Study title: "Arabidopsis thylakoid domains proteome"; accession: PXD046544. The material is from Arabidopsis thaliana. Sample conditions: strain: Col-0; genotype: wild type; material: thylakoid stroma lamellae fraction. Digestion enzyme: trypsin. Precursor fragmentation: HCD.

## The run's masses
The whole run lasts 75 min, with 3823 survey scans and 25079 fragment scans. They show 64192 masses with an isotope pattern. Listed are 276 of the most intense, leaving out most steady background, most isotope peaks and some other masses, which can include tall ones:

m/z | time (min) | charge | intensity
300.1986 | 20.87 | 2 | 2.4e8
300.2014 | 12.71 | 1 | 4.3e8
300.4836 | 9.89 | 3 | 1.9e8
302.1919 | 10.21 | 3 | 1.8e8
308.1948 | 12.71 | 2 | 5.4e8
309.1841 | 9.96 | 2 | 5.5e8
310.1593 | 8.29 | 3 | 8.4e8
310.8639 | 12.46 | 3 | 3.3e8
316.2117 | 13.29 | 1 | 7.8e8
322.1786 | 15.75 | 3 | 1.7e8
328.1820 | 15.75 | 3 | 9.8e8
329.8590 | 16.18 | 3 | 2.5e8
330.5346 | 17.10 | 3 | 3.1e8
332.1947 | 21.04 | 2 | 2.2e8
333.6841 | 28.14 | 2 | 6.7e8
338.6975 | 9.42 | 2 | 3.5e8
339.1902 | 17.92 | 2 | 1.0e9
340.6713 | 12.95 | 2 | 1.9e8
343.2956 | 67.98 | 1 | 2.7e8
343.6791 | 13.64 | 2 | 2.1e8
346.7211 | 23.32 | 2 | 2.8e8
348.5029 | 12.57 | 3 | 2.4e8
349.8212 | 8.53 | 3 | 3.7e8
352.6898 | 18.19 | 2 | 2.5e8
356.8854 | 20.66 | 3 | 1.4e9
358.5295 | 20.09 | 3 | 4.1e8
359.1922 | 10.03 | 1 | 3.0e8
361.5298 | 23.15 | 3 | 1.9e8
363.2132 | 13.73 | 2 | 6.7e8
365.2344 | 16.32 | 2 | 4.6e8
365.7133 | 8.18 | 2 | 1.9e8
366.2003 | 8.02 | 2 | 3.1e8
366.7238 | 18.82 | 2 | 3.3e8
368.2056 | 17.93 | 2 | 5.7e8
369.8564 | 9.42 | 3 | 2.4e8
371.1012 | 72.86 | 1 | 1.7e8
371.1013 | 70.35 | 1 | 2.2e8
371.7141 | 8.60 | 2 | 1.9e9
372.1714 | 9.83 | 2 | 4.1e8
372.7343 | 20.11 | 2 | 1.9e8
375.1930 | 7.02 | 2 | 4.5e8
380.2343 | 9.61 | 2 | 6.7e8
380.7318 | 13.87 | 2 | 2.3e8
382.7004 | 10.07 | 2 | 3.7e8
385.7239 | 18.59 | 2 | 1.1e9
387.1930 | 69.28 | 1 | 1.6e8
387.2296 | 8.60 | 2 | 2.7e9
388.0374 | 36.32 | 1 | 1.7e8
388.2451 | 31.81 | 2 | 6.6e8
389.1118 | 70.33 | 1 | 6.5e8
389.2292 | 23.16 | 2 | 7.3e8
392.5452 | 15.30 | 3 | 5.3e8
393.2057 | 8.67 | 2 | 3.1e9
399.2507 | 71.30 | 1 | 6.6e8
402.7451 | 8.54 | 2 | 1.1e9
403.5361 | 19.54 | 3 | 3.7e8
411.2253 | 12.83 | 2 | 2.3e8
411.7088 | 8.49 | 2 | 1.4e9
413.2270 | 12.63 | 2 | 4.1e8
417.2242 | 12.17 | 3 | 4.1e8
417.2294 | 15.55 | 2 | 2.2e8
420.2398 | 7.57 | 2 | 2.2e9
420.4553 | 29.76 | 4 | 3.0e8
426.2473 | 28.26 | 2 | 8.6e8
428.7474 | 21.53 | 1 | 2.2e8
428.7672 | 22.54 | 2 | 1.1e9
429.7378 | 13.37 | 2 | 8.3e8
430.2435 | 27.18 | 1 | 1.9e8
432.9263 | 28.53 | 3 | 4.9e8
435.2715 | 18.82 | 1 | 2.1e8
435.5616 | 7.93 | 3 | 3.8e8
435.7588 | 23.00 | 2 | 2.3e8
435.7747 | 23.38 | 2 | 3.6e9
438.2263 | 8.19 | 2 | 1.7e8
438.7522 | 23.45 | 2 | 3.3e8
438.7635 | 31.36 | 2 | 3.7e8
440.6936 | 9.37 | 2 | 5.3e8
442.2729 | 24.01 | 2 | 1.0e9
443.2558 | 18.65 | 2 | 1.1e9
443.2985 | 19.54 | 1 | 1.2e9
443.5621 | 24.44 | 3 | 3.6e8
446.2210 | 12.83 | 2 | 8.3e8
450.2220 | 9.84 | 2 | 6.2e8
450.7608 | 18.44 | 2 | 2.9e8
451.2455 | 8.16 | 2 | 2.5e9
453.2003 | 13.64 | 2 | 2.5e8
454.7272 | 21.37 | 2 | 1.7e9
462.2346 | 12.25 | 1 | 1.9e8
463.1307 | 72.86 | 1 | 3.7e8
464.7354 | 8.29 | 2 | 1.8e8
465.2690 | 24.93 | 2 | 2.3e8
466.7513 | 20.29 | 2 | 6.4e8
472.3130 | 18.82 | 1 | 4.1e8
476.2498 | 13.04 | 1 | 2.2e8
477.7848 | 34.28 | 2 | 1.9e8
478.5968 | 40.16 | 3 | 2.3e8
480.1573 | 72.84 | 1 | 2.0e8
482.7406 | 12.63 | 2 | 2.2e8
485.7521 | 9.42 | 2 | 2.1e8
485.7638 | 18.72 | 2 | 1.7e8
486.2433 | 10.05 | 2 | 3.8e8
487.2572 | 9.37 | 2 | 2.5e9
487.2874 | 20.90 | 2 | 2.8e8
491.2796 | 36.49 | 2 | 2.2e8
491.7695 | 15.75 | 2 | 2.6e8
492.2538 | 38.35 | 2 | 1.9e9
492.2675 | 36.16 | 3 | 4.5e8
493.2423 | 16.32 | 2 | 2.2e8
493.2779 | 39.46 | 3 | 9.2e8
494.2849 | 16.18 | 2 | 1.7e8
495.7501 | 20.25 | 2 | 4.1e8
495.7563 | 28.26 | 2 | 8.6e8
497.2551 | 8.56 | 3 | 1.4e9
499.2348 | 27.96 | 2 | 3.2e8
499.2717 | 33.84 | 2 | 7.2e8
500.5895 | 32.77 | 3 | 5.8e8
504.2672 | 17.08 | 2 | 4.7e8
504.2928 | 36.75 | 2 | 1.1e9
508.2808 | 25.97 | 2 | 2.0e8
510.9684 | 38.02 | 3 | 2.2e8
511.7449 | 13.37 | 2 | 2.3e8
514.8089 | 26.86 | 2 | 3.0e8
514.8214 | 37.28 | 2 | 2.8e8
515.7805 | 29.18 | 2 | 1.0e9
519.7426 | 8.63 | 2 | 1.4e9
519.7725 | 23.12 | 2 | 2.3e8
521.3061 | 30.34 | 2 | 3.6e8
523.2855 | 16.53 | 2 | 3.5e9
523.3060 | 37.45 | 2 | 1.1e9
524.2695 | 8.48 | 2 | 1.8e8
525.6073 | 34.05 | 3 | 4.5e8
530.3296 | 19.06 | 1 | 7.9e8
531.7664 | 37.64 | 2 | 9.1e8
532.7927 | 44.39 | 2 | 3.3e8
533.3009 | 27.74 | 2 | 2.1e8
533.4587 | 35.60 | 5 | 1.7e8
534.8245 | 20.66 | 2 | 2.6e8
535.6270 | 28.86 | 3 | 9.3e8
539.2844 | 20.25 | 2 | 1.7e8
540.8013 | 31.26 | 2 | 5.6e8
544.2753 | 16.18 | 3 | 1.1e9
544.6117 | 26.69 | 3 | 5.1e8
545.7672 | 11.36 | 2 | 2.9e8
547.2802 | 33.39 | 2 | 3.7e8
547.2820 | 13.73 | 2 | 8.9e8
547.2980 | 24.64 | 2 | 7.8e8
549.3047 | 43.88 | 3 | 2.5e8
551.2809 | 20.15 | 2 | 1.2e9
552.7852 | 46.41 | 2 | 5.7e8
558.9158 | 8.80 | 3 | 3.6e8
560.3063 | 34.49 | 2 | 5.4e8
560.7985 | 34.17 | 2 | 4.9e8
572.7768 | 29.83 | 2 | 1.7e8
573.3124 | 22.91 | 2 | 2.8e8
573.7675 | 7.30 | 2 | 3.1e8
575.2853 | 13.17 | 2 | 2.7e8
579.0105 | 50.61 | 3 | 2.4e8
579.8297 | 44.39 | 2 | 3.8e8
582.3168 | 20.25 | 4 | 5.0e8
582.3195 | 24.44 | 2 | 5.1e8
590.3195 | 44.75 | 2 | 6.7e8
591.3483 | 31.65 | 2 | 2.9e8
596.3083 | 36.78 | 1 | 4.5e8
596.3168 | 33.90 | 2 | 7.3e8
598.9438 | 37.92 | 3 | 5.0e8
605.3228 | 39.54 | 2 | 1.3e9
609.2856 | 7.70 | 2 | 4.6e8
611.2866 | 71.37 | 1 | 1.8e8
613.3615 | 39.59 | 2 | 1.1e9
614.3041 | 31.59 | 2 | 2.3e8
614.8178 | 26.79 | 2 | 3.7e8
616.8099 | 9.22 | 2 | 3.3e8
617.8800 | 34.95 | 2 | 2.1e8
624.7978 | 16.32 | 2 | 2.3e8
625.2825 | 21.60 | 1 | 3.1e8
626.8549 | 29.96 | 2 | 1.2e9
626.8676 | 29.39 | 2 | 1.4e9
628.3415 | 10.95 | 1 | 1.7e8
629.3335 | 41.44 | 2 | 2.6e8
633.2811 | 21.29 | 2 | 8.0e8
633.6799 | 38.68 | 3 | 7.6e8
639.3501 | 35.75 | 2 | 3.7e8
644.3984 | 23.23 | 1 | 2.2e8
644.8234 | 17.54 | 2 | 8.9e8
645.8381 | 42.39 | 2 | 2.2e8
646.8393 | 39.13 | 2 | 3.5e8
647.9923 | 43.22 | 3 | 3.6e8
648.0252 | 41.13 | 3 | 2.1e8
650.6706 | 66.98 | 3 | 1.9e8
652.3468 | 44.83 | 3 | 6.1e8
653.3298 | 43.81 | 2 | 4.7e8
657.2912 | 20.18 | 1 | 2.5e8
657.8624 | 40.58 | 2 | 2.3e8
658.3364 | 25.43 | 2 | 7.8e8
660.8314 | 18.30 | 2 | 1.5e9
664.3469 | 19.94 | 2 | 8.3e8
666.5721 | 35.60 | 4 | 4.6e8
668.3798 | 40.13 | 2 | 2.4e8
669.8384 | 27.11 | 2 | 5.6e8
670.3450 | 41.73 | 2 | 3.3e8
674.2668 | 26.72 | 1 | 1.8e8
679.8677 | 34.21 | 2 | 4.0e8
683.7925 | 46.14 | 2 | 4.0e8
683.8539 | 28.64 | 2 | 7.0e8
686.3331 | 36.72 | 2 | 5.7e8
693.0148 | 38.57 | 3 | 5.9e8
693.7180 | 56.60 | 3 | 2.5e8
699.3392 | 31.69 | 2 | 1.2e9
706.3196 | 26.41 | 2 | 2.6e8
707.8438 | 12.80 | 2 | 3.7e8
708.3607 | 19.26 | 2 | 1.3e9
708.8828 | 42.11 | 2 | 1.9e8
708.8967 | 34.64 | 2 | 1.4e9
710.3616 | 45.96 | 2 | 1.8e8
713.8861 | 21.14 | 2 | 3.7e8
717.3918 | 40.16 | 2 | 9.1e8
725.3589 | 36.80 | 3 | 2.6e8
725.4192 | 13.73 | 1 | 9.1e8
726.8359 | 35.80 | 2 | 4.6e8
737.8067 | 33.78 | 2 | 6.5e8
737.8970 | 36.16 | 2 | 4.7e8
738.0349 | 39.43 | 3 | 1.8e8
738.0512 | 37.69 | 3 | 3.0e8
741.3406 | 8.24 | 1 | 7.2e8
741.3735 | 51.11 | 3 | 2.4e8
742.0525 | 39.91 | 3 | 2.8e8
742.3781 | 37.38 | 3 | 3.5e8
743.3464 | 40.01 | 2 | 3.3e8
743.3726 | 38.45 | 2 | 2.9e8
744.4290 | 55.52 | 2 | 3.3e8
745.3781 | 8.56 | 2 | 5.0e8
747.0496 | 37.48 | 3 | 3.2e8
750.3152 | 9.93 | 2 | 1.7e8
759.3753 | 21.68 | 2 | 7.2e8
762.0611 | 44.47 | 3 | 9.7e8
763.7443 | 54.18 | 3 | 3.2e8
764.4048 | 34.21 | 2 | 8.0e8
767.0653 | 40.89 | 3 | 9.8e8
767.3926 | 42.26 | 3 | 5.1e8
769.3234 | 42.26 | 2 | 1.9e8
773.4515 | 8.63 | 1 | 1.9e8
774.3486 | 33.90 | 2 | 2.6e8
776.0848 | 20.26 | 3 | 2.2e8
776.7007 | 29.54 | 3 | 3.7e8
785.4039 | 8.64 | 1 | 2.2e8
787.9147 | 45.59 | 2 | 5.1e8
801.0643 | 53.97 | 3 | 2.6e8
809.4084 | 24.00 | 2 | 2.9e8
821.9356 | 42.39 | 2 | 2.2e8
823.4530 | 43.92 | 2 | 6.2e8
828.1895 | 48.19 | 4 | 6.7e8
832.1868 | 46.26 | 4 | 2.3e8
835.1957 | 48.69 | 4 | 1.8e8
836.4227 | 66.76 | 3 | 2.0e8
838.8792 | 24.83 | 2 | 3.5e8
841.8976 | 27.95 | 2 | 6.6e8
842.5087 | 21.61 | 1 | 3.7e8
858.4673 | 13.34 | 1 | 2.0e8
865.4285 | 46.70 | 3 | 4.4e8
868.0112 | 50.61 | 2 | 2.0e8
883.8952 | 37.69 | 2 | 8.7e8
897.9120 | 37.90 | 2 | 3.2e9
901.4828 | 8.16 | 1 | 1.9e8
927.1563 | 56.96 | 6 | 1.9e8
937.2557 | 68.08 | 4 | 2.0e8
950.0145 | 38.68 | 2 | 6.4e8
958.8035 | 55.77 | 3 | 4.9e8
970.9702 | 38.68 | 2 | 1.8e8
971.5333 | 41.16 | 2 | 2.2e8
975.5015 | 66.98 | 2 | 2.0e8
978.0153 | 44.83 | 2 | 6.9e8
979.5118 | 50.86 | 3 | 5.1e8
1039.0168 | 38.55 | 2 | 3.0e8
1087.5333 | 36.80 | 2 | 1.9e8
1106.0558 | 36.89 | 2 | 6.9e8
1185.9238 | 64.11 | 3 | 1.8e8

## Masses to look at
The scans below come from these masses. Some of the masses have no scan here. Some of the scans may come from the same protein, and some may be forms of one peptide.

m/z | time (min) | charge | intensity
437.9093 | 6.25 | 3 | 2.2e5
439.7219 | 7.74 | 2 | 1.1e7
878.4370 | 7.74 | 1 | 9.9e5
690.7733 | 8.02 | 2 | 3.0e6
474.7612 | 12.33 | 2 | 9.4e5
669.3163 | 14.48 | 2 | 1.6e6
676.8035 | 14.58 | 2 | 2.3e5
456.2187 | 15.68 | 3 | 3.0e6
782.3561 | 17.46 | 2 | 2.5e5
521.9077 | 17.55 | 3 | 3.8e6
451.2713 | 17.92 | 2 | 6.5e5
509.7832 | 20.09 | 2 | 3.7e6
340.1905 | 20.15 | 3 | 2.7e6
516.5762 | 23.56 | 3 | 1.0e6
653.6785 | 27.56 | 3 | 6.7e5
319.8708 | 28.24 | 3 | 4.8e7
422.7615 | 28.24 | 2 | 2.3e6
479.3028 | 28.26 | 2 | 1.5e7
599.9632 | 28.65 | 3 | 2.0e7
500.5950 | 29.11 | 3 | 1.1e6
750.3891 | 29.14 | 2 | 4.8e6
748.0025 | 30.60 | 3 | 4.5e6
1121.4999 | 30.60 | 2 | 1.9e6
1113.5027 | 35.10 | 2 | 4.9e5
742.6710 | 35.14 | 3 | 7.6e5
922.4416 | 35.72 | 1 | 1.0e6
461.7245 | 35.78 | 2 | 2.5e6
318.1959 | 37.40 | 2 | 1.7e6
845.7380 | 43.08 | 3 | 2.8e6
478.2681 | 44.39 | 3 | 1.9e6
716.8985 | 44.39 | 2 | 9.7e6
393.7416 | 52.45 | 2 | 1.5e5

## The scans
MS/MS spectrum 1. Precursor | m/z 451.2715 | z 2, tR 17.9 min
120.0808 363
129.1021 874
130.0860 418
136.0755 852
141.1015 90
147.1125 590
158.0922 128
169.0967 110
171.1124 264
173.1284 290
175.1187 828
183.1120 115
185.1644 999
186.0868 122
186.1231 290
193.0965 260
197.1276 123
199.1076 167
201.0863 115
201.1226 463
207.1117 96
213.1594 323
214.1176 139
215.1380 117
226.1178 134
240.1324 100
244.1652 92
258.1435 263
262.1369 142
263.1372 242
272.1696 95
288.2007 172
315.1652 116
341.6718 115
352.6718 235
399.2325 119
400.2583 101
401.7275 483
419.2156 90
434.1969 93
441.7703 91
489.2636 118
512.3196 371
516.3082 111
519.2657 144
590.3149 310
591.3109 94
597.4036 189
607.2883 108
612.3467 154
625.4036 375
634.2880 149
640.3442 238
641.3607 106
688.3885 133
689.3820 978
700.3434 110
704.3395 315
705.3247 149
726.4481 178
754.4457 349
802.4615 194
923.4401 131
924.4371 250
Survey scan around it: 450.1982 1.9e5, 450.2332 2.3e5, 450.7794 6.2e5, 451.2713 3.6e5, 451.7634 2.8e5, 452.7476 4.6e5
Best hit: VIVTNIDK
Probability: 0.90
Not ruled out: VLAVKEDK, probability 0.05
Protein: hypothetical protein (AT9943_LOCUS11870, A0A7G2ES73)
Peak assignments for the first candidate: {"147.1125": "y1 +K", "262.1369": "y2 +D", "489.2636": "y4 +NI", "590.3149": "y5 +T", "689.3820": "y6 +V", "802.4615": "y7 +I", "213.1594": "b2 +VI", "129.1021": "y1-H2O", "130.0860": "y1-NH3", "185.1644": "a2", "315.1652": "VTN internal"}

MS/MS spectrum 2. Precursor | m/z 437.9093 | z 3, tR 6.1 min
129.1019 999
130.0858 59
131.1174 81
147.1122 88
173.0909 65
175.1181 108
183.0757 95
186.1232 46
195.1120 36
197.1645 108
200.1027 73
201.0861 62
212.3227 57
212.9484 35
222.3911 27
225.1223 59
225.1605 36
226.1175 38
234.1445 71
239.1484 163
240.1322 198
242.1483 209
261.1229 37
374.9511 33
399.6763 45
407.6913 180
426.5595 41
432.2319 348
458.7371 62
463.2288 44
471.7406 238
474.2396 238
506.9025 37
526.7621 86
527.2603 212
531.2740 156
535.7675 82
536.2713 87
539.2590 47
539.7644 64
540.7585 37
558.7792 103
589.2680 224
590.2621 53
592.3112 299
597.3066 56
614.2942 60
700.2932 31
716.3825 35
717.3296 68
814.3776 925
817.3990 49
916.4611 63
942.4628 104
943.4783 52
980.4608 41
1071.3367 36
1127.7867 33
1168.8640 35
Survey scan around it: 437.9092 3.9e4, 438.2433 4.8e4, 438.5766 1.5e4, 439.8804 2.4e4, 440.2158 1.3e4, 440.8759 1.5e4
Best hit: KLQKPQDGNQR
Probability: 0.99
Protein: Cytochrome c biogenesis protein CCS1, chloroplastic (CCS1, Q9XIA4)
Peak assignments: {"175.1181": "y1 +R", "474.2396": "y4 +GNQ", "589.2680": "y5 +D", "717.3296": "y6 +Q", "814.3776": "y7 +P", "407.6913": "y7++", "942.4628": "y8 +K", "471.7406": "y8++", "535.7675": "y9++ +Q", "592.3112": "y10++ +L", "700.2932": "y6-NH3", "463.2288": "y8-NH3++", "526.7621": "y9-H2O++", "527.2603": "y9-NH3++", "225.1605": "b2-NH3", "432.2319": "prec-NH3+++", "226.1175": "PQ internal", "242.1483": "LQ internal", "536.2713": "y9++ isotope"}

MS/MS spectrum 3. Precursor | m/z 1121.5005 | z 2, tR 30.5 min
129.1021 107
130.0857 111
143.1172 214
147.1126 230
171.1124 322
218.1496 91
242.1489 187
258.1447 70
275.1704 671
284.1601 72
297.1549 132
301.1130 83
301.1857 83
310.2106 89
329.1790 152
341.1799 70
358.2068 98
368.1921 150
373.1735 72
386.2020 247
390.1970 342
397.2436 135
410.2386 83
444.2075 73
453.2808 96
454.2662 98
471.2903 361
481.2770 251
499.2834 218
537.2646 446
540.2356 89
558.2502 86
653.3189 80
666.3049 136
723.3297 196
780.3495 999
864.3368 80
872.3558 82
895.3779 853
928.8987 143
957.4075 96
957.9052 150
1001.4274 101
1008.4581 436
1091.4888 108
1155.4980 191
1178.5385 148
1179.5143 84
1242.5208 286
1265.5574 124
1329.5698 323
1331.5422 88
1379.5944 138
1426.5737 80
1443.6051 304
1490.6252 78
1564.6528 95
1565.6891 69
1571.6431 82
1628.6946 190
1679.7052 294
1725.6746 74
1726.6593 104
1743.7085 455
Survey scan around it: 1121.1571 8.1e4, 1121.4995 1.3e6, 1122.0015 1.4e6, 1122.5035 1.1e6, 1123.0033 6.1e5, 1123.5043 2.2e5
Best hit: GLASGLN[+0.9840]GQNSSM[+15.9949]IDGGEFDGAK
Probability: 0.99
Protein: Protochlorophyllide reductase C, chloroplastic (PORC, O48741)
Peak assignments: {"147.1126": "y1 +K", "218.1496": "y2 +A", "275.1704": "y3 +G", "390.1970": "y4 +D", "537.2646": "y5 +F", "666.3049": "y6 +E", "723.3297": "y7 +G", "780.3495": "y8 +G", "895.3779": "y9 +D", "1008.4581": "y10 +I", "1155.4980": "y11 +M[+15.9949]", "1242.5208": "y12 +S", "1329.5698": "y13 +S", "1443.6051": "y14 +N", "1571.6431": "y15 +Q", "1628.6946": "y16 +G", "1743.7085": "y17 +N[+0.9840]", "872.3558": "y17++", "928.8987": "y18++ +L", "957.4075": "y19++ +G", "171.1124": "b2 +GL", "242.1489": "b3 +A", "329.1790": "b4 +S", "386.2020": "b5 +G", "499.2834": "b6 +L", "129.1021": "y1-H2O", "130.0857": "y1-NH3", "258.1447": "y3-NH3", "373.1735": "y4-NH3", "1265.5574": "y13-CH4SO", "1379.5944": "y14-CH4SO", "1426.5737": "y14-NH3", "1679.7052": "y17-CH4SO", "1725.6746": "y17-H2O", "1726.6593": "y17-NH3", "368.1921": "b5-H2O", "481.2770": "b6-H2O", "653.3189": "b8-H2O", "143.1172": "a2", "301.1857": "a4", "358.2068": "a5", "471.2903": "a6", "301.1130": "N[+0.9840]GQ internal", "957.9052": "y19++ isotope"}

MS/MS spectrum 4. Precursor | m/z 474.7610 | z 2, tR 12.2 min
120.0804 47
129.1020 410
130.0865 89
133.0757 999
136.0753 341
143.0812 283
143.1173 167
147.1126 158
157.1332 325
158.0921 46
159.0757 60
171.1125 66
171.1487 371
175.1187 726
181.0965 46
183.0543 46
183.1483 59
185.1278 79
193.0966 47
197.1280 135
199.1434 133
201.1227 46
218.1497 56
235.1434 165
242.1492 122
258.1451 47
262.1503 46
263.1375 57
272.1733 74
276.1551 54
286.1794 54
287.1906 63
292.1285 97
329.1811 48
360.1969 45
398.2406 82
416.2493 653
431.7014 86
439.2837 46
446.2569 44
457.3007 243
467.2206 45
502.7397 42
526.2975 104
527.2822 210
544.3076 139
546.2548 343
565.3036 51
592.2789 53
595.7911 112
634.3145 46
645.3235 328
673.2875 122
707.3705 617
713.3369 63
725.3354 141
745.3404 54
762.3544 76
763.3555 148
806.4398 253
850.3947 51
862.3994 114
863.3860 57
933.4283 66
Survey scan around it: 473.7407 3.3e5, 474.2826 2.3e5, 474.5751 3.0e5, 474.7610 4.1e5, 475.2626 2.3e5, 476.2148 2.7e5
Best hit: AAVYQPTAK
Probability: 0.99
Protein: Protochlorophyllide reductase C, chloroplastic (PORC, O48741)
Peak assignments: {"147.1126": "y1 +K", "218.1497": "y2 +A", "416.2493": "y4 +PT", "544.3076": "y5 +Q", "707.3705": "y6 +Y", "806.4398": "y7 +V", "143.0812": "b2 +AA", "242.1492": "b3 +V", "129.1020": "y1-H2O", "130.0865": "y1-NH3", "201.1227": "y2-NH3", "398.2406": "y4-H2O", "526.2975": "y5-H2O", "527.2822": "y5-NH3", "136.0753": "Y immonium"}

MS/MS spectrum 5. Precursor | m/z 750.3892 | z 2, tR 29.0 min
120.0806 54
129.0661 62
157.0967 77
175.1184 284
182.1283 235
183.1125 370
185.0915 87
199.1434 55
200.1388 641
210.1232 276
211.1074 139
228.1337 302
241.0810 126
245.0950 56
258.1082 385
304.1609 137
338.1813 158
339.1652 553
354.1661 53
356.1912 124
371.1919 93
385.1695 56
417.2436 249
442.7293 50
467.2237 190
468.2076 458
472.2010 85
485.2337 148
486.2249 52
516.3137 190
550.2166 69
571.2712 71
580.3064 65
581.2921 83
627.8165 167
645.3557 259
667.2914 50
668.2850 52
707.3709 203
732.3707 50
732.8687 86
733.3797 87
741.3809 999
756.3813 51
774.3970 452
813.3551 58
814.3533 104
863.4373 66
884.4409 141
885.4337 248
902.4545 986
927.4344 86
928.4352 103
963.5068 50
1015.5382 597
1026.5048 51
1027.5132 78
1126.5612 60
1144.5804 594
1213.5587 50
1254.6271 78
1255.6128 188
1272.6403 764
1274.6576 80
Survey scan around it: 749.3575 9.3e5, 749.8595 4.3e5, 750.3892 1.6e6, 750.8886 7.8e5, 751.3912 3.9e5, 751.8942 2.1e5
Best hit: QVQEIQEEVLER
Probability: 0.99
Protein: Uncharacterized protein At4g13200, chloroplastic (At4g13200, Q8LDV3)
Peak assignments: {"175.1184": "y1 +R", "304.1609": "y2 +E", "417.2436": "y3 +L", "516.3137": "y4 +V", "645.3557": "y5 +E", "774.3970": "y6 +E", "902.4545": "y7 +Q", "1015.5382": "y8 +I", "1144.5804": "y9 +E", "1272.6403": "y10 +Q", "228.1337": "b2 +QV", "356.1912": "b3 +Q", "485.2337": "b4 +E", "756.3813": "y6-H2O", "884.4409": "y7-H2O", "885.4337": "y7-NH3", "442.7293": "y7-H2O++", "1126.5612": "y9-H2O", "1254.6271": "y10-H2O", "1255.6128": "y10-NH3", "627.8165": "y10-H2O++", "210.1232": "b2-H2O", "211.1074": "b2-NH3", "338.1813": "b3-H2O", "339.1652": "b3-NH3", "467.2237": "b4-H2O", "468.2076": "b4-NH3", "580.3064": "b5-H2O", "581.2921": "b5-NH3", "200.1388": "a2", "741.3809": "prec-H2O++", "258.1082": "QE internal", "371.1919": "QEI internal"}

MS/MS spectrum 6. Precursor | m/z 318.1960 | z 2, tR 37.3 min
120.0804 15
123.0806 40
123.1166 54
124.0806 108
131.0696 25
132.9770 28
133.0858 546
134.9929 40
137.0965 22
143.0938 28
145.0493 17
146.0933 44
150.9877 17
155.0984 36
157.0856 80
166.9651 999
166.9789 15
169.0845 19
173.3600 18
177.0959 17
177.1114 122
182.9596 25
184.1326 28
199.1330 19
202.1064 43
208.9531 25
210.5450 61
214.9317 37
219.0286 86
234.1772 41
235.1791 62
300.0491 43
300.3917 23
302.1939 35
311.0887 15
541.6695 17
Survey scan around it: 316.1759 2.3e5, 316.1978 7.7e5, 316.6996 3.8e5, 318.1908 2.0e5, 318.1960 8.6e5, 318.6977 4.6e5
Best hit: no peptide assigned

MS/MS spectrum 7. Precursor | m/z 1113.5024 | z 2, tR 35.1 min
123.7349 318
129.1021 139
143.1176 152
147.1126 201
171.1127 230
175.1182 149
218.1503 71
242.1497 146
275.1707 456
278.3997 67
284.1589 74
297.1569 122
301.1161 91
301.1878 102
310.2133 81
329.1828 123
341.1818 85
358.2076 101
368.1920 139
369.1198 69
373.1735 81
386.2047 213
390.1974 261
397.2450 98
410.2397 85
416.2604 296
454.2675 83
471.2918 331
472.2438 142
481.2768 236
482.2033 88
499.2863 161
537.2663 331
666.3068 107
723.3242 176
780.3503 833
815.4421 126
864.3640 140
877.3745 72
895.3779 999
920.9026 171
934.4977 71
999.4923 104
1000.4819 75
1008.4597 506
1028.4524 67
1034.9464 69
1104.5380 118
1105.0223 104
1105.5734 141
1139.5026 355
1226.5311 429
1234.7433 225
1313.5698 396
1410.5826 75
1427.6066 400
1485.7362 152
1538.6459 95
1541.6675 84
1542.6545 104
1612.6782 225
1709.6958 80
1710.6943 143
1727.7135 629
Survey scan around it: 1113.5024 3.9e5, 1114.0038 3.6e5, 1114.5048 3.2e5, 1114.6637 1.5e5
Relative to scan 3, this peptide measures about 16.00 Da lighter. Recurring here: that scan's y3, y4, y5, y6, y7, y8, y9 and y10. Moved by the same mass: scan 3's y11 to 1139.5026, y12 to 1226.5311, y13 to 1313.5698, y14 to 1427.6066, y16 to 1612.6782.
Best hit: GLASGLN[+0.9840]GQNSSMIDGGEFDGAK
Probability: 0.99
Protein: Protochlorophyllide reductase C, chloroplastic (PORC, O48741)
Peak assignments: {"147.1126": "y1 +K", "218.1503": "y2 +A", "275.1707": "y3 +G", "390.1974": "y4 +D", "537.2663": "y5 +F", "666.3068": "y6 +E", "723.3242": "y7 +G", "780.3503": "y8 +G", "895.3779": "y9 +D", "1008.4597": "y10 +I", "1139.5026": "y11 +M", "1226.5311": "y12 +S", "1313.5698": "y13 +S", "1427.6066": "y14 +N", "1612.6782": "y16 +GQ", "1727.7135": "y17 +N[+0.9840]", "864.3640": "y17++", "920.9026": "y18++ +L", "1028.4524": "y21++ +ASG", "171.1127": "b2 +GL", "242.1497": "b3 +A", "329.1828": "b4 +S", "386.2047": "b5 +G", "499.2863": "b6 +L", "129.1021": "y1-H2O", "373.1735": "y4-NH3", "877.3745": "y9-H2O", "1410.5826": "y14-NH3", "1538.6459": "y15-NH3", "1709.6958": "y17-H2O", "1710.6943": "y17-NH3", "368.1920": "b5-H2O", "481.2768": "b6-H2O", "143.1176": "a2", "301.1878": "a4", "358.2076": "a5", "471.2918": "a6", "301.1161": "N[+0.9840]GQ internal"}

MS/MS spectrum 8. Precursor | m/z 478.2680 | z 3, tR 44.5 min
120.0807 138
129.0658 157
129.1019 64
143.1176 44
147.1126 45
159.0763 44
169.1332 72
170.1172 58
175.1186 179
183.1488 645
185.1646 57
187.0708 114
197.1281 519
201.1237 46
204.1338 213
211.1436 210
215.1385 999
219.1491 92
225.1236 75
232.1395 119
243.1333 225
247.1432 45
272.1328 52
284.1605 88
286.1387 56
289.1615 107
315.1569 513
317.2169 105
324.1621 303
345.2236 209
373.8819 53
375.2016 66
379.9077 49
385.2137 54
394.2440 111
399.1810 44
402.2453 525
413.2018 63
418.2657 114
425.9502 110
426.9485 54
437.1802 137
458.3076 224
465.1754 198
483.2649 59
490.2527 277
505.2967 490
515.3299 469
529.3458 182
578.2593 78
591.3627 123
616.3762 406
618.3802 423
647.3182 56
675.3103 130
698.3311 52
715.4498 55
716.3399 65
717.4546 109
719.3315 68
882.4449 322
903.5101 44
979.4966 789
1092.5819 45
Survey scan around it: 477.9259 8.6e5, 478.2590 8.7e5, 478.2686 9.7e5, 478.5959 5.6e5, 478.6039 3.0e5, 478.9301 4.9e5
Best hit: IESTVGEVLSTIGK
Probability: 0.99
Protein: Uncharacterized protein At4g13200, chloroplastic (At4g13200, Q8LDV3)
Peak assignments: {"147.1126": "y1 +K", "204.1338": "y2 +G", "317.2169": "y3 +I", "418.2657": "y4 +T", "505.2967": "y5 +S", "618.3802": "y6 +L", "717.4546": "y7 +V", "903.5101": "y9 +GE", "243.1333": "b2 +IE", "716.3399": "b7", "129.1019": "y1-H2O", "201.1237": "y4-NH3++", "225.1236": "b2-H2O", "413.2018": "b4-H2O", "698.3311": "b7-H2O", "215.1385": "a2", "286.1387": "VGE internal"}
Likely interfering peptide: FVQAGSEVSALLGR [z=3] - y1 175.1186, y2 232.1395, b2 247.1432, y3 345.2236, b3 375.2016, y4 458.3076, y5 529.3458, y6 616.3762, b7 719.3315

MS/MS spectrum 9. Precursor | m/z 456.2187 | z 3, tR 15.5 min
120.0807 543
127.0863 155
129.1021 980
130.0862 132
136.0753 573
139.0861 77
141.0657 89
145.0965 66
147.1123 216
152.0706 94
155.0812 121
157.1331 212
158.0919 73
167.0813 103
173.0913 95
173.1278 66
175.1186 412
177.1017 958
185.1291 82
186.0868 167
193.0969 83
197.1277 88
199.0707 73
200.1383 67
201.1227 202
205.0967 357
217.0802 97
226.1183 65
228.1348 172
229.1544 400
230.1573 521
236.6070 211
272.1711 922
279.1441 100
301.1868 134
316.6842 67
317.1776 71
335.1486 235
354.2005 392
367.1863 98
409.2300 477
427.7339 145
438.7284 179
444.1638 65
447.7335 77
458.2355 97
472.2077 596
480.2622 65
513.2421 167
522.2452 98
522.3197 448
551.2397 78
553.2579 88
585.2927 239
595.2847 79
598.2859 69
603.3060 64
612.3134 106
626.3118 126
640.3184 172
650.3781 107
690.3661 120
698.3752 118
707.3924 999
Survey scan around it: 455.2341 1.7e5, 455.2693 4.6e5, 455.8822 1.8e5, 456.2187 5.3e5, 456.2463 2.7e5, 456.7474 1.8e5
Best hit: no confident match

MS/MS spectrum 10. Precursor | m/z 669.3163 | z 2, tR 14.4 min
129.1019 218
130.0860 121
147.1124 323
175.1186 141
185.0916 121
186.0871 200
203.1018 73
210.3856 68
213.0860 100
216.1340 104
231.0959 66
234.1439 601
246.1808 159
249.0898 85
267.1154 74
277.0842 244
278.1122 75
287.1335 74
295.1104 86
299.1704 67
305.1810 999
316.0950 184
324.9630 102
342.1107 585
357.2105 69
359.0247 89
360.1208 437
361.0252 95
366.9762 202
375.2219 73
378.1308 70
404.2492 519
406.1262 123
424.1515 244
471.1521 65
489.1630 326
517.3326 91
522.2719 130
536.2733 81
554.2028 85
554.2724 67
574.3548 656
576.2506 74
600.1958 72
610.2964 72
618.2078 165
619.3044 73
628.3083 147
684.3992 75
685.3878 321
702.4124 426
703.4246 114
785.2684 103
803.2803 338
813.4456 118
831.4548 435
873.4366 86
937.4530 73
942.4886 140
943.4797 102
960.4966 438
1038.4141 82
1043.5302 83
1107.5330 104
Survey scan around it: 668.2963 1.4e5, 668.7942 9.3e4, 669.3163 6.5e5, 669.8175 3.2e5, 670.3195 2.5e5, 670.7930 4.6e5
Best hit: ETM[+15.9949]EEQGLVASK
Probability: 0.99
Protein: Uncharacterized protein At4g13200, chloroplastic (At4g13200, Q8LDV3)
Peak assignments: {"147.1124": "y1 +K", "234.1439": "y2 +S", "305.1810": "y3 +A", "404.2492": "y4 +V", "517.3326": "y5 +L", "574.3548": "y6 +G", "702.4124": "y7 +Q", "831.4548": "y8 +E", "960.4966": "y9 +E", "1107.5330": "y10 +M[+15.9949]", "554.2724": "y10++", "231.0959": "b2 +ET", "378.1308": "b3 +M[+15.9949]", "129.1019": "y1-H2O", "130.0860": "y1-NH3", "216.1340": "y2-H2O", "684.3992": "y7-H2O", "685.3878": "y7-NH3", "813.4456": "y8-H2O", "942.4886": "y9-H2O", "1043.5302": "y10-CH4SO", "522.2719": "y10-CH4SO++", "213.0860": "b2-H2O", "360.1208": "b3-H2O", "489.1630": "b4-H2O", "618.2078": "b5-H2O", "803.2803": "b7-H2O", "203.1018": "a2", "186.0871": "QG internal", "249.0898": "TM[+15.9949] internal", "277.0842": "M[+15.9949]E internal", "299.1704": "QGL internal", "406.1262": "M[+15.9949]EE internal"}

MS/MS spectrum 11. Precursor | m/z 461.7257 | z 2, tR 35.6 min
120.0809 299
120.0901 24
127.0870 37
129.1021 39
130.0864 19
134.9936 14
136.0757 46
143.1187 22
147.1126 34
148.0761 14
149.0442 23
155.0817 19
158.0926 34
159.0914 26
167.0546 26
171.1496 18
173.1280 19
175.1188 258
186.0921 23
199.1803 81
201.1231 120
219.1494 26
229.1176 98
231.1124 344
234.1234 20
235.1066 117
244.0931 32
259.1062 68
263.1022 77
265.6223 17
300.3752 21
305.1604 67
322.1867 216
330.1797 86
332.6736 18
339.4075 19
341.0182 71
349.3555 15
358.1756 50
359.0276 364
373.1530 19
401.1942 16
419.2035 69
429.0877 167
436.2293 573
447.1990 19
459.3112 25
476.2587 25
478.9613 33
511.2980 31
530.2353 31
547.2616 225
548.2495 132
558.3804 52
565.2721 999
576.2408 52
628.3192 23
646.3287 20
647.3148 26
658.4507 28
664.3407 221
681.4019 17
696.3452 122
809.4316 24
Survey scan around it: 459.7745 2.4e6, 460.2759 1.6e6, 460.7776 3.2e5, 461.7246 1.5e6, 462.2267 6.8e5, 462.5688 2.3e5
Best hit: [-17.0265]-QFVENFR
Probability: 0.99
Protein: Protochlorophyllide reductase C, chloroplastic (PORC, O48741)
Peak assignments: {"175.1188": "y1 +R", "322.1867": "y2 +F", "436.2293": "y3 +N", "565.2721": "y4 +E", "664.3407": "y5 +V", "332.6736": "y5++", "259.1062": "b2 +[-17.0265]-QF", "358.1756": "b3 +V", "158.0926": "y1-NH3", "305.1604": "y2-NH3", "419.2035": "y3-NH3", "547.2616": "y4-H2O", "548.2495": "y4-NH3", "646.3287": "y5-H2O", "647.3148": "y5-NH3", "231.1124": "a2", "330.1797": "a3", "201.1231": "VE-CO internal", "229.1176": "VE internal", "244.0931": "EN internal", "120.0809": "F immonium"}

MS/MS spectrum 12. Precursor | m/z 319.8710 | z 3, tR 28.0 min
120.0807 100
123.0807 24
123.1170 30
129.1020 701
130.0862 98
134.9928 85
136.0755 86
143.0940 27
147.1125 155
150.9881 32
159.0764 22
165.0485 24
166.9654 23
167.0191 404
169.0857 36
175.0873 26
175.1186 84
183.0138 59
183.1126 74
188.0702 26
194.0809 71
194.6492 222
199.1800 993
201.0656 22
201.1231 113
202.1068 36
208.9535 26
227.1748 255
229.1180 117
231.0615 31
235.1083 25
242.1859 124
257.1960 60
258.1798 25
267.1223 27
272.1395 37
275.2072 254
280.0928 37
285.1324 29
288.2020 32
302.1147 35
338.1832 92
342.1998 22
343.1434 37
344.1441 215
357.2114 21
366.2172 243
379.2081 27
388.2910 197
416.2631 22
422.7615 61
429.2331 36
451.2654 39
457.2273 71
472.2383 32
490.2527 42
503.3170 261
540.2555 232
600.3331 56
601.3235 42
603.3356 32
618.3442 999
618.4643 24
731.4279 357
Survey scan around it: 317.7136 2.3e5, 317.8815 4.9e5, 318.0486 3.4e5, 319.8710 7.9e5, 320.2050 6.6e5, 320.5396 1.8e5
Best hit: LLLDDLKK
Probability: 0.99
Protein: Protochlorophyllide reductase C, chloroplastic (PORC, O48741) (or a close relative)
Peak assignments: {"147.1125": "y1 +K", "275.2072": "y2 +K", "388.2910": "y3 +L", "194.6492": "y3++", "503.3170": "y4 +D", "618.3442": "y5 +D", "731.4279": "y6 +L", "366.2172": "y6++", "422.7615": "y7++ +L", "227.1748": "b2 +LL", "129.1020": "y1-H2O", "130.0862": "y1-NH3", "257.1960": "y2-H2O", "258.1798": "y2-NH3", "600.3331": "y5-H2O", "601.3235": "y5-NH3", "357.2114": "y6-H2O++", "199.1800": "a2", "201.1231": "LD-CO internal", "229.1180": "LD internal", "231.0615": "DD internal", "242.1859": "LK internal", "342.1998": "LLD internal", "344.1441": "LDD internal", "457.2273": "LLDD internal", "472.2383": "DDLK internal"}

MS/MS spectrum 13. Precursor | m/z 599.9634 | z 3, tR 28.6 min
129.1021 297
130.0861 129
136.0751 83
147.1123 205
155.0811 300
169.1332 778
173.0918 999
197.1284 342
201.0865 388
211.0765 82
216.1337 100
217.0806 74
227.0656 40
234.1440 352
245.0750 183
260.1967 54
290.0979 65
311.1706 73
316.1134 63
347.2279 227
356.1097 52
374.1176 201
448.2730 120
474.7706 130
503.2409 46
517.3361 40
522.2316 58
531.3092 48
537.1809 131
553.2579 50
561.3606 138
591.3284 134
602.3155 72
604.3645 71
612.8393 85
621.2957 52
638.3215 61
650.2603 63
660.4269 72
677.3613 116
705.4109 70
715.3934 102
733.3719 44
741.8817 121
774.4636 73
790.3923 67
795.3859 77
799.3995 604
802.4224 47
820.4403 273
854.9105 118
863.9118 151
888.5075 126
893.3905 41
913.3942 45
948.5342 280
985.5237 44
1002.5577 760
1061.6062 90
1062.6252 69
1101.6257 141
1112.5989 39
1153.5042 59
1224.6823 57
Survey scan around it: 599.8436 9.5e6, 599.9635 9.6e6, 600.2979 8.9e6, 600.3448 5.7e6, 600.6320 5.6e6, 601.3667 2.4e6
Best hit: unknown

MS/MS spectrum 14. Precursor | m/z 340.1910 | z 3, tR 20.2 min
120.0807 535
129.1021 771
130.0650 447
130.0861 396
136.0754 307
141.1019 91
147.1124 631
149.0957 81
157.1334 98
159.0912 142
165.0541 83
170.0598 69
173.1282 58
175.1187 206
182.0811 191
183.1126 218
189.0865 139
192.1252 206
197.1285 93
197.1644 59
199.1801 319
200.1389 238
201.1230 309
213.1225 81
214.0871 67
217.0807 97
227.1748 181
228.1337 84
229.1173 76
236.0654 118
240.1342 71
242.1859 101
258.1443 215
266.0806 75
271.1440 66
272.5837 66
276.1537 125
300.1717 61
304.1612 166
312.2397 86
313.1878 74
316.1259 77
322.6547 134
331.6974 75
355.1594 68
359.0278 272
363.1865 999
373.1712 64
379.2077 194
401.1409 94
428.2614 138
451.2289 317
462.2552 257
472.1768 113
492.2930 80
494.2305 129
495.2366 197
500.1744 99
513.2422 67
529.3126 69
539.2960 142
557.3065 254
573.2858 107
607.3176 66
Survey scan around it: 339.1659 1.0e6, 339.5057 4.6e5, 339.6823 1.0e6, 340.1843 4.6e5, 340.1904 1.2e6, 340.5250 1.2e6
Best hit: KLWEVSEK
Probability: 0.99
Protein: Protochlorophyllide reductase C, chloroplastic (PORC, O48741)
Peak assignments: {"147.1124": "y1 +K", "276.1537": "y2 +E", "363.1865": "y3 +S", "462.2552": "y4 +V", "242.1859": "b2 +KL", "428.2614": "b3 +W", "557.3065": "b4 +E", "129.1021": "y1-H2O", "130.0861": "y1-NH3", "258.1443": "y2-H2O", "573.2858": "y5-H2O", "539.2960": "b4-H2O", "529.3126": "a4", "159.0912": "W immonium"}

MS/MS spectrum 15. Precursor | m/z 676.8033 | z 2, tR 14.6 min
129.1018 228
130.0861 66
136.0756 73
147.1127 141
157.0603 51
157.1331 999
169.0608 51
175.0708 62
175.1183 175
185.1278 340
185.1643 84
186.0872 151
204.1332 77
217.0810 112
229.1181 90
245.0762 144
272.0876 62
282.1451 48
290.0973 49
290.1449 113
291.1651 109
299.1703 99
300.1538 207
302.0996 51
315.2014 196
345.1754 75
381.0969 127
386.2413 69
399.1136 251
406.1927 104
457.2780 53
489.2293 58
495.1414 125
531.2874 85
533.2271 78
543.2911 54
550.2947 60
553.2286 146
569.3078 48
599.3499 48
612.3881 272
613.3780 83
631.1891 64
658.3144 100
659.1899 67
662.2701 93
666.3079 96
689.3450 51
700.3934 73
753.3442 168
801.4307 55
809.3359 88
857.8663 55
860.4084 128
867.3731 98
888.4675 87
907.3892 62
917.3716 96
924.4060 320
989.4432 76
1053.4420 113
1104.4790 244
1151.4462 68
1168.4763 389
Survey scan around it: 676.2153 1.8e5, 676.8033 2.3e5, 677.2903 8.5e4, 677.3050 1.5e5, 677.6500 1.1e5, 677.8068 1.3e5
Best hit: AIDEGNSLM[+15.9949]DSGK
Probability: 0.99
Protein: Cytochrome C oxidase subunit (At2g38780, A0A1P8AZJ4)
Peak assignments: {"147.1127": "y1 +K", "204.1332": "y2 +G", "291.1651": "y3 +S", "406.1927": "y4 +D", "553.2286": "y5 +M[+15.9949]", "666.3079": "y6 +L", "753.3442": "y7 +S", "867.3731": "y8 +N", "924.4060": "y9 +G", "1053.4420": "y10 +E", "1168.4763": "y11 +D", "185.1278": "b2 +AI", "300.1538": "b3 +D", "129.1018": "y1-H2O", "130.0861": "y1-NH3", "489.2293": "y5-CH4SO", "689.3450": "y7-CH4SO", "860.4084": "y9-CH4SO", "907.3892": "y9-NH3", "989.4432": "y10-CH4SO", "1104.4790": "y11-CH4SO", "1151.4462": "y11-NH3", "282.1451": "b3-H2O", "157.1331": "a2", "217.0810": "DE-CO internal", "229.1181": "ID internal", "245.0762": "DE internal", "302.0996": "DEG internal"}

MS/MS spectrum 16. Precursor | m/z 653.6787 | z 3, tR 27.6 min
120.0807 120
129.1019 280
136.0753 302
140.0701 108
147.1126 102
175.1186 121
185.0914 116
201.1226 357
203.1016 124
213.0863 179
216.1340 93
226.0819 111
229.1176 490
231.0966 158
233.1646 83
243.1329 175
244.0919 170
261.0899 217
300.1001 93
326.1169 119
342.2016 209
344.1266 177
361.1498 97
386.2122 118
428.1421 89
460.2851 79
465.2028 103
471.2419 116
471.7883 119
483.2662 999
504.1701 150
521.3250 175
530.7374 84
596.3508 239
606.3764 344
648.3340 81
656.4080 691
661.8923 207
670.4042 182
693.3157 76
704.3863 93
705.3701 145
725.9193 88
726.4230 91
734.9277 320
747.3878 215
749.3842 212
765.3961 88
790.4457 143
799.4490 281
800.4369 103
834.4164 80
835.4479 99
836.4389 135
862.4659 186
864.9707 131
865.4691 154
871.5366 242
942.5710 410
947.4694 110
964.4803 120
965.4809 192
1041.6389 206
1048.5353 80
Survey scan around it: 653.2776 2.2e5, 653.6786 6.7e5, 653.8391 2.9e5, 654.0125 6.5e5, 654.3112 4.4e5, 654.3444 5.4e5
Best hit: ETMEEQGLVASKPVAITR
Probability: 0.99
Protein: Uncharacterized protein At4g13200, chloroplastic (At4g13200, Q8LDV3)
Peak assignments: {"175.1186": "y1 +R", "460.2851": "y4 +AIT", "656.4080": "y6 +PV", "871.5366": "y8 +SK", "942.5710": "y9 +A", "471.7883": "y9++", "1041.6389": "y10 +V", "521.3250": "y10++", "606.3764": "y12++ +GL", "670.4042": "y13++ +Q", "734.9277": "y14++ +E", "799.4490": "y15++ +E", "864.9707": "y16++ +M", "231.0966": "b2 +ET", "661.8923": "y13-NH3++", "725.9193": "y14-H2O++", "790.4457": "y15-H2O++", "213.0863": "b2-H2O", "344.1266": "b3-H2O", "203.1016": "a2", "726.4230": "y14-H2O++ isotope", "865.4691": "y16++ isotope"}

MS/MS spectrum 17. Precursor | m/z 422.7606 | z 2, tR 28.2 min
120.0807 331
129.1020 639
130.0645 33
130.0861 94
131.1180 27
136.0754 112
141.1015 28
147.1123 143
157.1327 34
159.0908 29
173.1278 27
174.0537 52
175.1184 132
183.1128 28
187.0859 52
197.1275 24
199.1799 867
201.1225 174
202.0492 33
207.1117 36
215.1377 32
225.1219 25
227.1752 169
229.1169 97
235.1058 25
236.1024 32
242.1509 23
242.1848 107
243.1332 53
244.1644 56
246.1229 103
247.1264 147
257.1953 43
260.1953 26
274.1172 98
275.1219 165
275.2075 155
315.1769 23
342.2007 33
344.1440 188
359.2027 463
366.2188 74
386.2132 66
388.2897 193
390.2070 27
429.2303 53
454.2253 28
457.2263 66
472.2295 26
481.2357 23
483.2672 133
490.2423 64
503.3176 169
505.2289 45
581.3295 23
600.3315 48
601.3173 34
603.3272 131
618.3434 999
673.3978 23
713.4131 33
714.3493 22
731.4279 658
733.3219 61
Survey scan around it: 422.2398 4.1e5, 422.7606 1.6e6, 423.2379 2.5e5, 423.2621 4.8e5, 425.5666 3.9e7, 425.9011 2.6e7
Relative to scan 12, this peptide measures about 113.08 Da lighter. The two peak together, so the shorter may have broken off the longer in the ion source. Recurring here: scan 12's b2, y1, y2, y3, y4, y5, y6 and y6++.
Best hit: LLDDLKK
Probability: 0.99
Protein: Protochlorophyllide reductase C, chloroplastic (PORC, O48741) (or a close relative)
Peak assignments: {"147.1123": "y1 +K", "275.2075": "y2 +K", "388.2897": "y3 +L", "503.3176": "y4 +D", "618.3434": "y5 +D", "731.4279": "y6 +L", "366.2188": "y6++", "227.1752": "b2 +LL", "342.2007": "b3 +D", "457.2263": "b4 +D", "129.1020": "y1-H2O", "130.0861": "y1-NH3", "257.1953": "y2-H2O", "600.3315": "y5-H2O", "601.3173": "y5-NH3", "713.4131": "y6-H2O", "199.1799": "a2", "429.2303": "a4", "201.1225": "LD-CO internal", "229.1169": "LD internal", "242.1848": "LK internal", "344.1440": "LDD internal"}

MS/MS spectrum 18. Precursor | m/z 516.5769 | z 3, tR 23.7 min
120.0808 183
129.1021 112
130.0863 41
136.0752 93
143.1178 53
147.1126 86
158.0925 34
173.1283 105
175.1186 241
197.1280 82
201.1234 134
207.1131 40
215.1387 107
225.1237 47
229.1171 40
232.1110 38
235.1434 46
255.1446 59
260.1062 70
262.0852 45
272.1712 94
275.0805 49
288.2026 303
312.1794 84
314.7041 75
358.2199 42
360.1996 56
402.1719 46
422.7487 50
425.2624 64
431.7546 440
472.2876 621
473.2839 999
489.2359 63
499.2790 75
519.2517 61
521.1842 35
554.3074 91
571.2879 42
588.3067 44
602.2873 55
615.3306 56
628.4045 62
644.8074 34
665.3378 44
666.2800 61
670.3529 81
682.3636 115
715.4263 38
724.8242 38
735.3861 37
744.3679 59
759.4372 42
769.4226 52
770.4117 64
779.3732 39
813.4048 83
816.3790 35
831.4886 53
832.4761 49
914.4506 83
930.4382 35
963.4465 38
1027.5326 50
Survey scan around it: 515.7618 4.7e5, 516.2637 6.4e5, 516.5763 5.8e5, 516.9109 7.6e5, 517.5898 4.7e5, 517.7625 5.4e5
Best hit: VC[+57.0215]NM[+15.9949]LTMQELHR
Probability: 0.99
Protein: Protochlorophyllide reductase C, chloroplastic (PORC, O48741)
Peak assignments: {"175.1186": "y1 +R", "312.1794": "y2 +H", "425.2624": "y3 +L", "554.3074": "y4 +E", "682.3636": "y5 +Q", "813.4048": "y6 +M", "914.4506": "y7 +T", "1027.5326": "y8 +L", "644.8074": "y10++ +NM[+15.9949]", "724.8242": "y11++ +C[+57.0215]", "260.1062": "b2 +VC[+57.0215]", "521.1842": "b4 +NM[+15.9949]", "158.0925": "y1-NH3", "665.3378": "y5-NH3", "232.1110": "a2"}

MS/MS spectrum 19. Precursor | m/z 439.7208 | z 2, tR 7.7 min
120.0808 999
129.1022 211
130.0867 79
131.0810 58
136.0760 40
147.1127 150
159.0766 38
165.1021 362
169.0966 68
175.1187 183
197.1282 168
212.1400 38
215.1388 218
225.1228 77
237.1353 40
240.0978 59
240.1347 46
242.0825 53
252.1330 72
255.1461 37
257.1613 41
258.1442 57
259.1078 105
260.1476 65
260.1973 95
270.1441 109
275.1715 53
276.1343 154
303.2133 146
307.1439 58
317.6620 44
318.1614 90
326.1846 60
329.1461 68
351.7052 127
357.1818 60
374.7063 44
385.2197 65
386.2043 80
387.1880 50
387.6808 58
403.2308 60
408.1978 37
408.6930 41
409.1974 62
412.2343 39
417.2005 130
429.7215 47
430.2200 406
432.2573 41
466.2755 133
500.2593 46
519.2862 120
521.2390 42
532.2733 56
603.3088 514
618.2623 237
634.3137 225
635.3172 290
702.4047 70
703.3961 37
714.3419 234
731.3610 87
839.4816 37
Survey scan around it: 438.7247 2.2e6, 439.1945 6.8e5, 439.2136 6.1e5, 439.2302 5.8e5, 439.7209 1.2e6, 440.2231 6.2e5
Best hit: FQAEQQK
Probability: 0.99
Protein: Uncharacterized protein At4g13200, chloroplastic (At4g13200, Q8LDV3)
Peak assignments: {"147.1127": "y1 +K", "275.1715": "y2 +Q", "403.2308": "y3 +Q", "532.2733": "y4 +E", "603.3088": "y5 +A", "731.3610": "y6 +Q", "276.1343": "b2 +FQ", "129.1022": "y1-H2O", "130.0867": "y1-NH3", "257.1613": "y2-H2O", "258.1442": "y2-NH3", "385.2197": "y3-H2O", "386.2043": "y3-NH3", "714.3419": "y6-NH3", "357.1818": "y6-H2O++", "259.1078": "b2-NH3", "329.1461": "QAE internal", "120.0808": "F immonium"}

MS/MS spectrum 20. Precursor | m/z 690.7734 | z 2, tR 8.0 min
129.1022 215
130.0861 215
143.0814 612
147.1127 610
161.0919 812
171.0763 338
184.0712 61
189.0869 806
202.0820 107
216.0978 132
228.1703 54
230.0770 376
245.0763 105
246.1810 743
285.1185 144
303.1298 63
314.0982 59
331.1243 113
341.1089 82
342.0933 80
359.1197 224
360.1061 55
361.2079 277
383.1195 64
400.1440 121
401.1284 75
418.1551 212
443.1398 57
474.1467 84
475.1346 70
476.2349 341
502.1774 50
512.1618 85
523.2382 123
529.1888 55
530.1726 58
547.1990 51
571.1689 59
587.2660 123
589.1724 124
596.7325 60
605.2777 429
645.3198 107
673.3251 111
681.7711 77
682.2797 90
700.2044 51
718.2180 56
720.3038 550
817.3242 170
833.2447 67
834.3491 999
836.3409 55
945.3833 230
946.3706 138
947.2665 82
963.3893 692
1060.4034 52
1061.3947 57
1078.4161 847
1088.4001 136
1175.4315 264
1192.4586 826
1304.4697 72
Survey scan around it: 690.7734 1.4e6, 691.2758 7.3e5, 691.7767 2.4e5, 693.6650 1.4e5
Best hit: STNDENDEDDVK
Probability: 0.99
Protein: VTT domain-containing protein (AN1_LOCUS2426, A0A654EHA0)
Peak assignments: {"147.1127": "y1 +K", "246.1810": "y2 +V", "361.2079": "y3 +D", "476.2349": "y4 +D", "605.2777": "y5 +E", "720.3038": "y6 +D", "834.3491": "y7 +N", "963.3893": "y8 +E", "1078.4161": "y9 +D", "1192.4586": "y10 +N", "596.7325": "y10++", "189.0869": "b2 +ST", "303.1298": "b3 +N", "418.1551": "b4 +D", "547.1990": "b5 +E", "129.1022": "y1-H2O", "130.0861": "y1-NH3", "228.1703": "y2-H2O", "587.2660": "y5-H2O", "817.3242": "y7-NH3", "945.3833": "y8-H2O", "946.3706": "y8-NH3", "1060.4034": "y9-H2O", "1061.3947": "y9-NH3", "1175.4315": "y10-NH3", "171.0763": "b2-H2O", "285.1185": "b3-H2O", "400.1440": "b4-H2O", "401.1284": "b4-NH3", "529.1888": "b5-H2O", "530.1726": "b5-NH3", "161.0919": "a2", "681.7711": "prec-H2O++", "202.0820": "ND-CO internal", "216.0978": "TN internal", "230.0770": "ND internal", "245.0763": "DE internal", "331.1243": "TND internal", "341.1089": "NDE-H2O internal", "342.0933": "DED-H2O internal", "359.1197": "NDE internal", "360.1061": "DED internal", "474.1467": "DEND internal"}

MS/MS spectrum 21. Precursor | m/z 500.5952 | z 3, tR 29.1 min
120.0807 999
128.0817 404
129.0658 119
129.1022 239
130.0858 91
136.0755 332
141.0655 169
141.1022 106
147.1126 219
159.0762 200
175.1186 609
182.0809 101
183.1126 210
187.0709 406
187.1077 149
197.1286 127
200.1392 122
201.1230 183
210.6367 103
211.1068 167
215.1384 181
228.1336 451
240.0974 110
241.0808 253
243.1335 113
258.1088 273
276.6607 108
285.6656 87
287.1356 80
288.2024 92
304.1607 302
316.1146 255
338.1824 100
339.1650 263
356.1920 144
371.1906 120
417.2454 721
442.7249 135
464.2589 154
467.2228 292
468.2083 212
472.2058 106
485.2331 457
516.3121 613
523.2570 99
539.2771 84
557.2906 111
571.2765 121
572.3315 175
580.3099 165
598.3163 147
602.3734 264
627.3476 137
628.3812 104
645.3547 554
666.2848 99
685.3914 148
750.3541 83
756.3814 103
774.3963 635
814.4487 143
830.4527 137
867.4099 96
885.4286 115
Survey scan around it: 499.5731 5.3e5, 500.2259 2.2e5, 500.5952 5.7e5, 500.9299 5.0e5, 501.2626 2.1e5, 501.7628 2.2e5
The same neutral mass as scan 5, in a different charge state and at about the same time. Recurring here: scan 5's b3, b4, y1, y2, y3, y4, y5 and y6.
Best hit: QVQEIQEEVLER
Probability: 0.99
Protein: Uncharacterized protein At4g13200, chloroplastic (At4g13200, Q8LDV3)
Peak assignments: {"175.1186": "y1 +R", "304.1607": "y2 +E", "417.2454": "y3 +L", "516.3121": "y4 +V", "645.3547": "y5 +E", "774.3963": "y6 +E", "228.1336": "b2 +QV", "356.1920": "b3 +Q", "485.2331": "b4 +E", "598.3163": "b5 +I", "287.1356": "y2-NH3", "627.3476": "y5-H2O", "756.3814": "y6-H2O", "885.4286": "y7-NH3", "442.7249": "y7-H2O++", "211.1068": "b2-NH3", "338.1824": "b3-H2O", "339.1650": "b3-NH3", "467.2228": "b4-H2O", "468.2083": "b4-NH3", "580.3099": "b5-H2O", "200.1392": "a2", "215.1384": "EI-CO internal", "240.0974": "QE-H2O internal", "243.1335": "EI internal", "258.1088": "QE internal", "371.1906": "QEI internal"}

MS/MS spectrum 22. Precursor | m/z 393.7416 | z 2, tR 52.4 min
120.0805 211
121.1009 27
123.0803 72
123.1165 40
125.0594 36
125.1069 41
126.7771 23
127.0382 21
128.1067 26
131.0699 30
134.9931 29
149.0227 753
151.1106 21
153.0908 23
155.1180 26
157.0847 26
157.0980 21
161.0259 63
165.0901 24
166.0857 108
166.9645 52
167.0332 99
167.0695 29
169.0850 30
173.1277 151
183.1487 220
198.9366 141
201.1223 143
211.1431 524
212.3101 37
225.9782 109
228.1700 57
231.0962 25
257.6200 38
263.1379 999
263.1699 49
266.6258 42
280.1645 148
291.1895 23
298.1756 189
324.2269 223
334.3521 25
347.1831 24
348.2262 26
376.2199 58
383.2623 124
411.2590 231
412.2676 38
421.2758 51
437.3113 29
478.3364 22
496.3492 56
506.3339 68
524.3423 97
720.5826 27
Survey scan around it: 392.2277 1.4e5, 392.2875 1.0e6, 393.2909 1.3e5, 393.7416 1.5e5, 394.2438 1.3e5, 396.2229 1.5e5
Best hit: LSPLLPF
Probability: 0.95
Protein: VTT domain-containing protein (AN1_LOCUS2426, A0A654EHA0)
Peak assignments: {"166.0857": "y1 +F", "263.1379": "y2 +P", "376.2199": "y3 +L", "201.1223": "b2 +LS", "298.1756": "b3 +P", "411.2590": "b4 +L", "524.3423": "b5 +L", "280.1645": "b3-H2O", "506.3339": "b5-H2O", "173.1277": "a2", "383.2623": "a4", "496.3492": "a5", "183.1487": "PL-CO internal", "211.1431": "PL internal", "324.2269": "PLL internal", "421.2758": "PLLP internal", "120.0805": "F immonium"}

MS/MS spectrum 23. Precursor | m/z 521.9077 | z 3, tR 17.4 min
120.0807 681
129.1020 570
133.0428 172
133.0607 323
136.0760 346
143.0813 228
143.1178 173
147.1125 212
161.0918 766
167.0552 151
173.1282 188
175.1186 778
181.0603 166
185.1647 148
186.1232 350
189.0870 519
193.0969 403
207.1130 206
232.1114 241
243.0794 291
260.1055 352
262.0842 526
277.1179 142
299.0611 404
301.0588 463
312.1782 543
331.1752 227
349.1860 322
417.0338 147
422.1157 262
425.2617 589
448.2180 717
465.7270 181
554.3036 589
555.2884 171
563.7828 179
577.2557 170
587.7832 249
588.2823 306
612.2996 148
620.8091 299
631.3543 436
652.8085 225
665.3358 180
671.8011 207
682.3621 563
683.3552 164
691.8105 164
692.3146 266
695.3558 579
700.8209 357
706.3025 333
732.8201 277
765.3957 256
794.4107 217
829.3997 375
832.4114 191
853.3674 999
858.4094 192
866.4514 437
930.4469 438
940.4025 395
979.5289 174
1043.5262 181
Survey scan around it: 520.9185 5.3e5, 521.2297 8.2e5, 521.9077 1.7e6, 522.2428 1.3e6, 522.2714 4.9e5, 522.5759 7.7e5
Relative to scan 18, the neutral mass is about 15.99 Da heavier. The peaks in common include that scan's b2, y1, y2, y3, y4 and y5. Shifted by that mass, divided by the ion's charge: scan 18's y6 to 829.3997, y7 to 930.4469, y8 to 1043.5262, y10++ to 652.8085, y11++ to 732.8201.
Best hit: VC[+57.0215]NM[+15.9949]LTM[+15.9949]QELHR
Probability: 0.99
Protein: Protochlorophyllide reductase C, chloroplastic (PORC, O48741)
Peak assignments: {"175.1186": "y1 +R", "312.1782": "y2 +H", "425.2617": "y3 +L", "554.3036": "y4 +E", "682.3621": "y5 +Q", "829.3997": "y6 +M[+15.9949]", "930.4469": "y7 +T", "465.7270": "y7++", "1043.5262": "y8 +L", "652.8085": "y10++ +NM[+15.9949]", "732.8201": "y11++ +C[+57.0215]", "260.1055": "b2 +VC[+57.0215]", "665.3358": "y5-NH3", "765.3957": "y6-CH4SO", "866.4514": "y7-CH4SO", "979.5289": "y8-CH4SO", "620.8091": "y10-CH4SO++", "700.8209": "y11-CH4SO++", "232.1114": "a2", "422.1157": "C[+57.0215]NM[+15.9949] internal", "133.0428": "C(cam) immonium"}

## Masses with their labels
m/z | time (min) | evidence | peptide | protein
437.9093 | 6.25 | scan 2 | KLQKPQDGNQR | CCS1
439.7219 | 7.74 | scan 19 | FQAEQQK | At4g13200
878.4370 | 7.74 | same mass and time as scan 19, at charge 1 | FQAEQQK | At4g13200
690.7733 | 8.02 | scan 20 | STNDENDEDDVK | VTT domain-containing protein (A0A654EHA0)
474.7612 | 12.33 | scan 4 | AAVYQPTAK | PORC
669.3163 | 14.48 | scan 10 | ETM[+15.9949]EEQGLVASK | At4g13200
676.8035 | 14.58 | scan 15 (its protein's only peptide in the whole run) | AIDEGNSLM[+15.9949]DSGK | Cytochrome C oxidase subunit (A0A1P8AZJ4) (rests on one peptide)
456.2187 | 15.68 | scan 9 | unlabelled | -
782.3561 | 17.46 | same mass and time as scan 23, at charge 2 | VC[+57.0215]NM[+15.9949]LTM[+15.9949]QELHR | PORC
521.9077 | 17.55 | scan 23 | VC[+57.0215]NM[+15.9949]LTM[+15.9949]QELHR | PORC
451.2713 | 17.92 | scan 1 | VIVTNIDK | hypothetical protein (A0A7G2ES73)
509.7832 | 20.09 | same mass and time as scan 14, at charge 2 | KLWEVSEK | PORC
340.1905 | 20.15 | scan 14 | KLWEVSEK | PORC
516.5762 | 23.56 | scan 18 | VC[+57.0215]NM[+15.9949]LTMQELHR | PORC
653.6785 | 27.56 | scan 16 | ETMEEQGLVASKPVAITR | At4g13200
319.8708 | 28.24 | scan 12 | LLLDDLKK | PORC (or a close relative)
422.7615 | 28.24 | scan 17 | LLDDLKK | PORC (or a close relative)
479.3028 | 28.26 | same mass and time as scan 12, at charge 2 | LLLDDLKK | PORC (or a close relative)
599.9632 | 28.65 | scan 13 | unlabelled | -
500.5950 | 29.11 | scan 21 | QVQEIQEEVLER | At4g13200
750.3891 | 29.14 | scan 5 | QVQEIQEEVLER | At4g13200
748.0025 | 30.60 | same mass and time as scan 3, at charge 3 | GLASGLN[+0.9840]GQNSSM[+15.9949]IDGGEFDGAK | PORC
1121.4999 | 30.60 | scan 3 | GLASGLN[+0.9840]GQNSSM[+15.9949]IDGGEFDGAK | PORC
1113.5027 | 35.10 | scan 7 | GLASGLN[+0.9840]GQNSSMIDGGEFDGAK | PORC
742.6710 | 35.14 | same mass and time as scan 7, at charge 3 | GLASGLN[+0.9840]GQNSSMIDGGEFDGAK | PORC
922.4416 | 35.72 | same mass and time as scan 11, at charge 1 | [-17.0265]-QFVENFR | PORC
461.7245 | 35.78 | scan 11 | [-17.0265]-QFVENFR | PORC
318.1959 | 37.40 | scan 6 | unlabelled | -
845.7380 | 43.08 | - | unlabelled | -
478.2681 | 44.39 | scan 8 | IESTVGEVLSTIGK | At4g13200
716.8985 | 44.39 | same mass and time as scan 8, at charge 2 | IESTVGEVLSTIGK | At4g13200
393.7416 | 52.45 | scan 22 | LSPLLPF | VTT domain-containing protein (A0A654EHA0)

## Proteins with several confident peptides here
- Scans 3, 4, 7, 11, 12, 14, 17, 18 and 23: 7 peptides of Protochlorophyllide reductase C, chloroplastic (PORC, O48741). These scans cover residues 156-162, 175-183, 209-216, 252-274, 281-292 and 389-396 of its 401 residues. 2 of the peptides could also come from a close relative.
- Scans 5, 8, 10, 16, 19 and 21: 5 peptides of Uncharacterized protein At4g13200, chloroplastic (At4g13200, Q8LDV3). These scans cover residues 90-122 and 133-150 of its 185 residues.
- Scans 20 and 22: 2 peptides of VTT domain-containing protein (AN1_LOCUS2426, A0A654EHA0). These scans cover residues 80-91 and 243-249 of its 344 residues.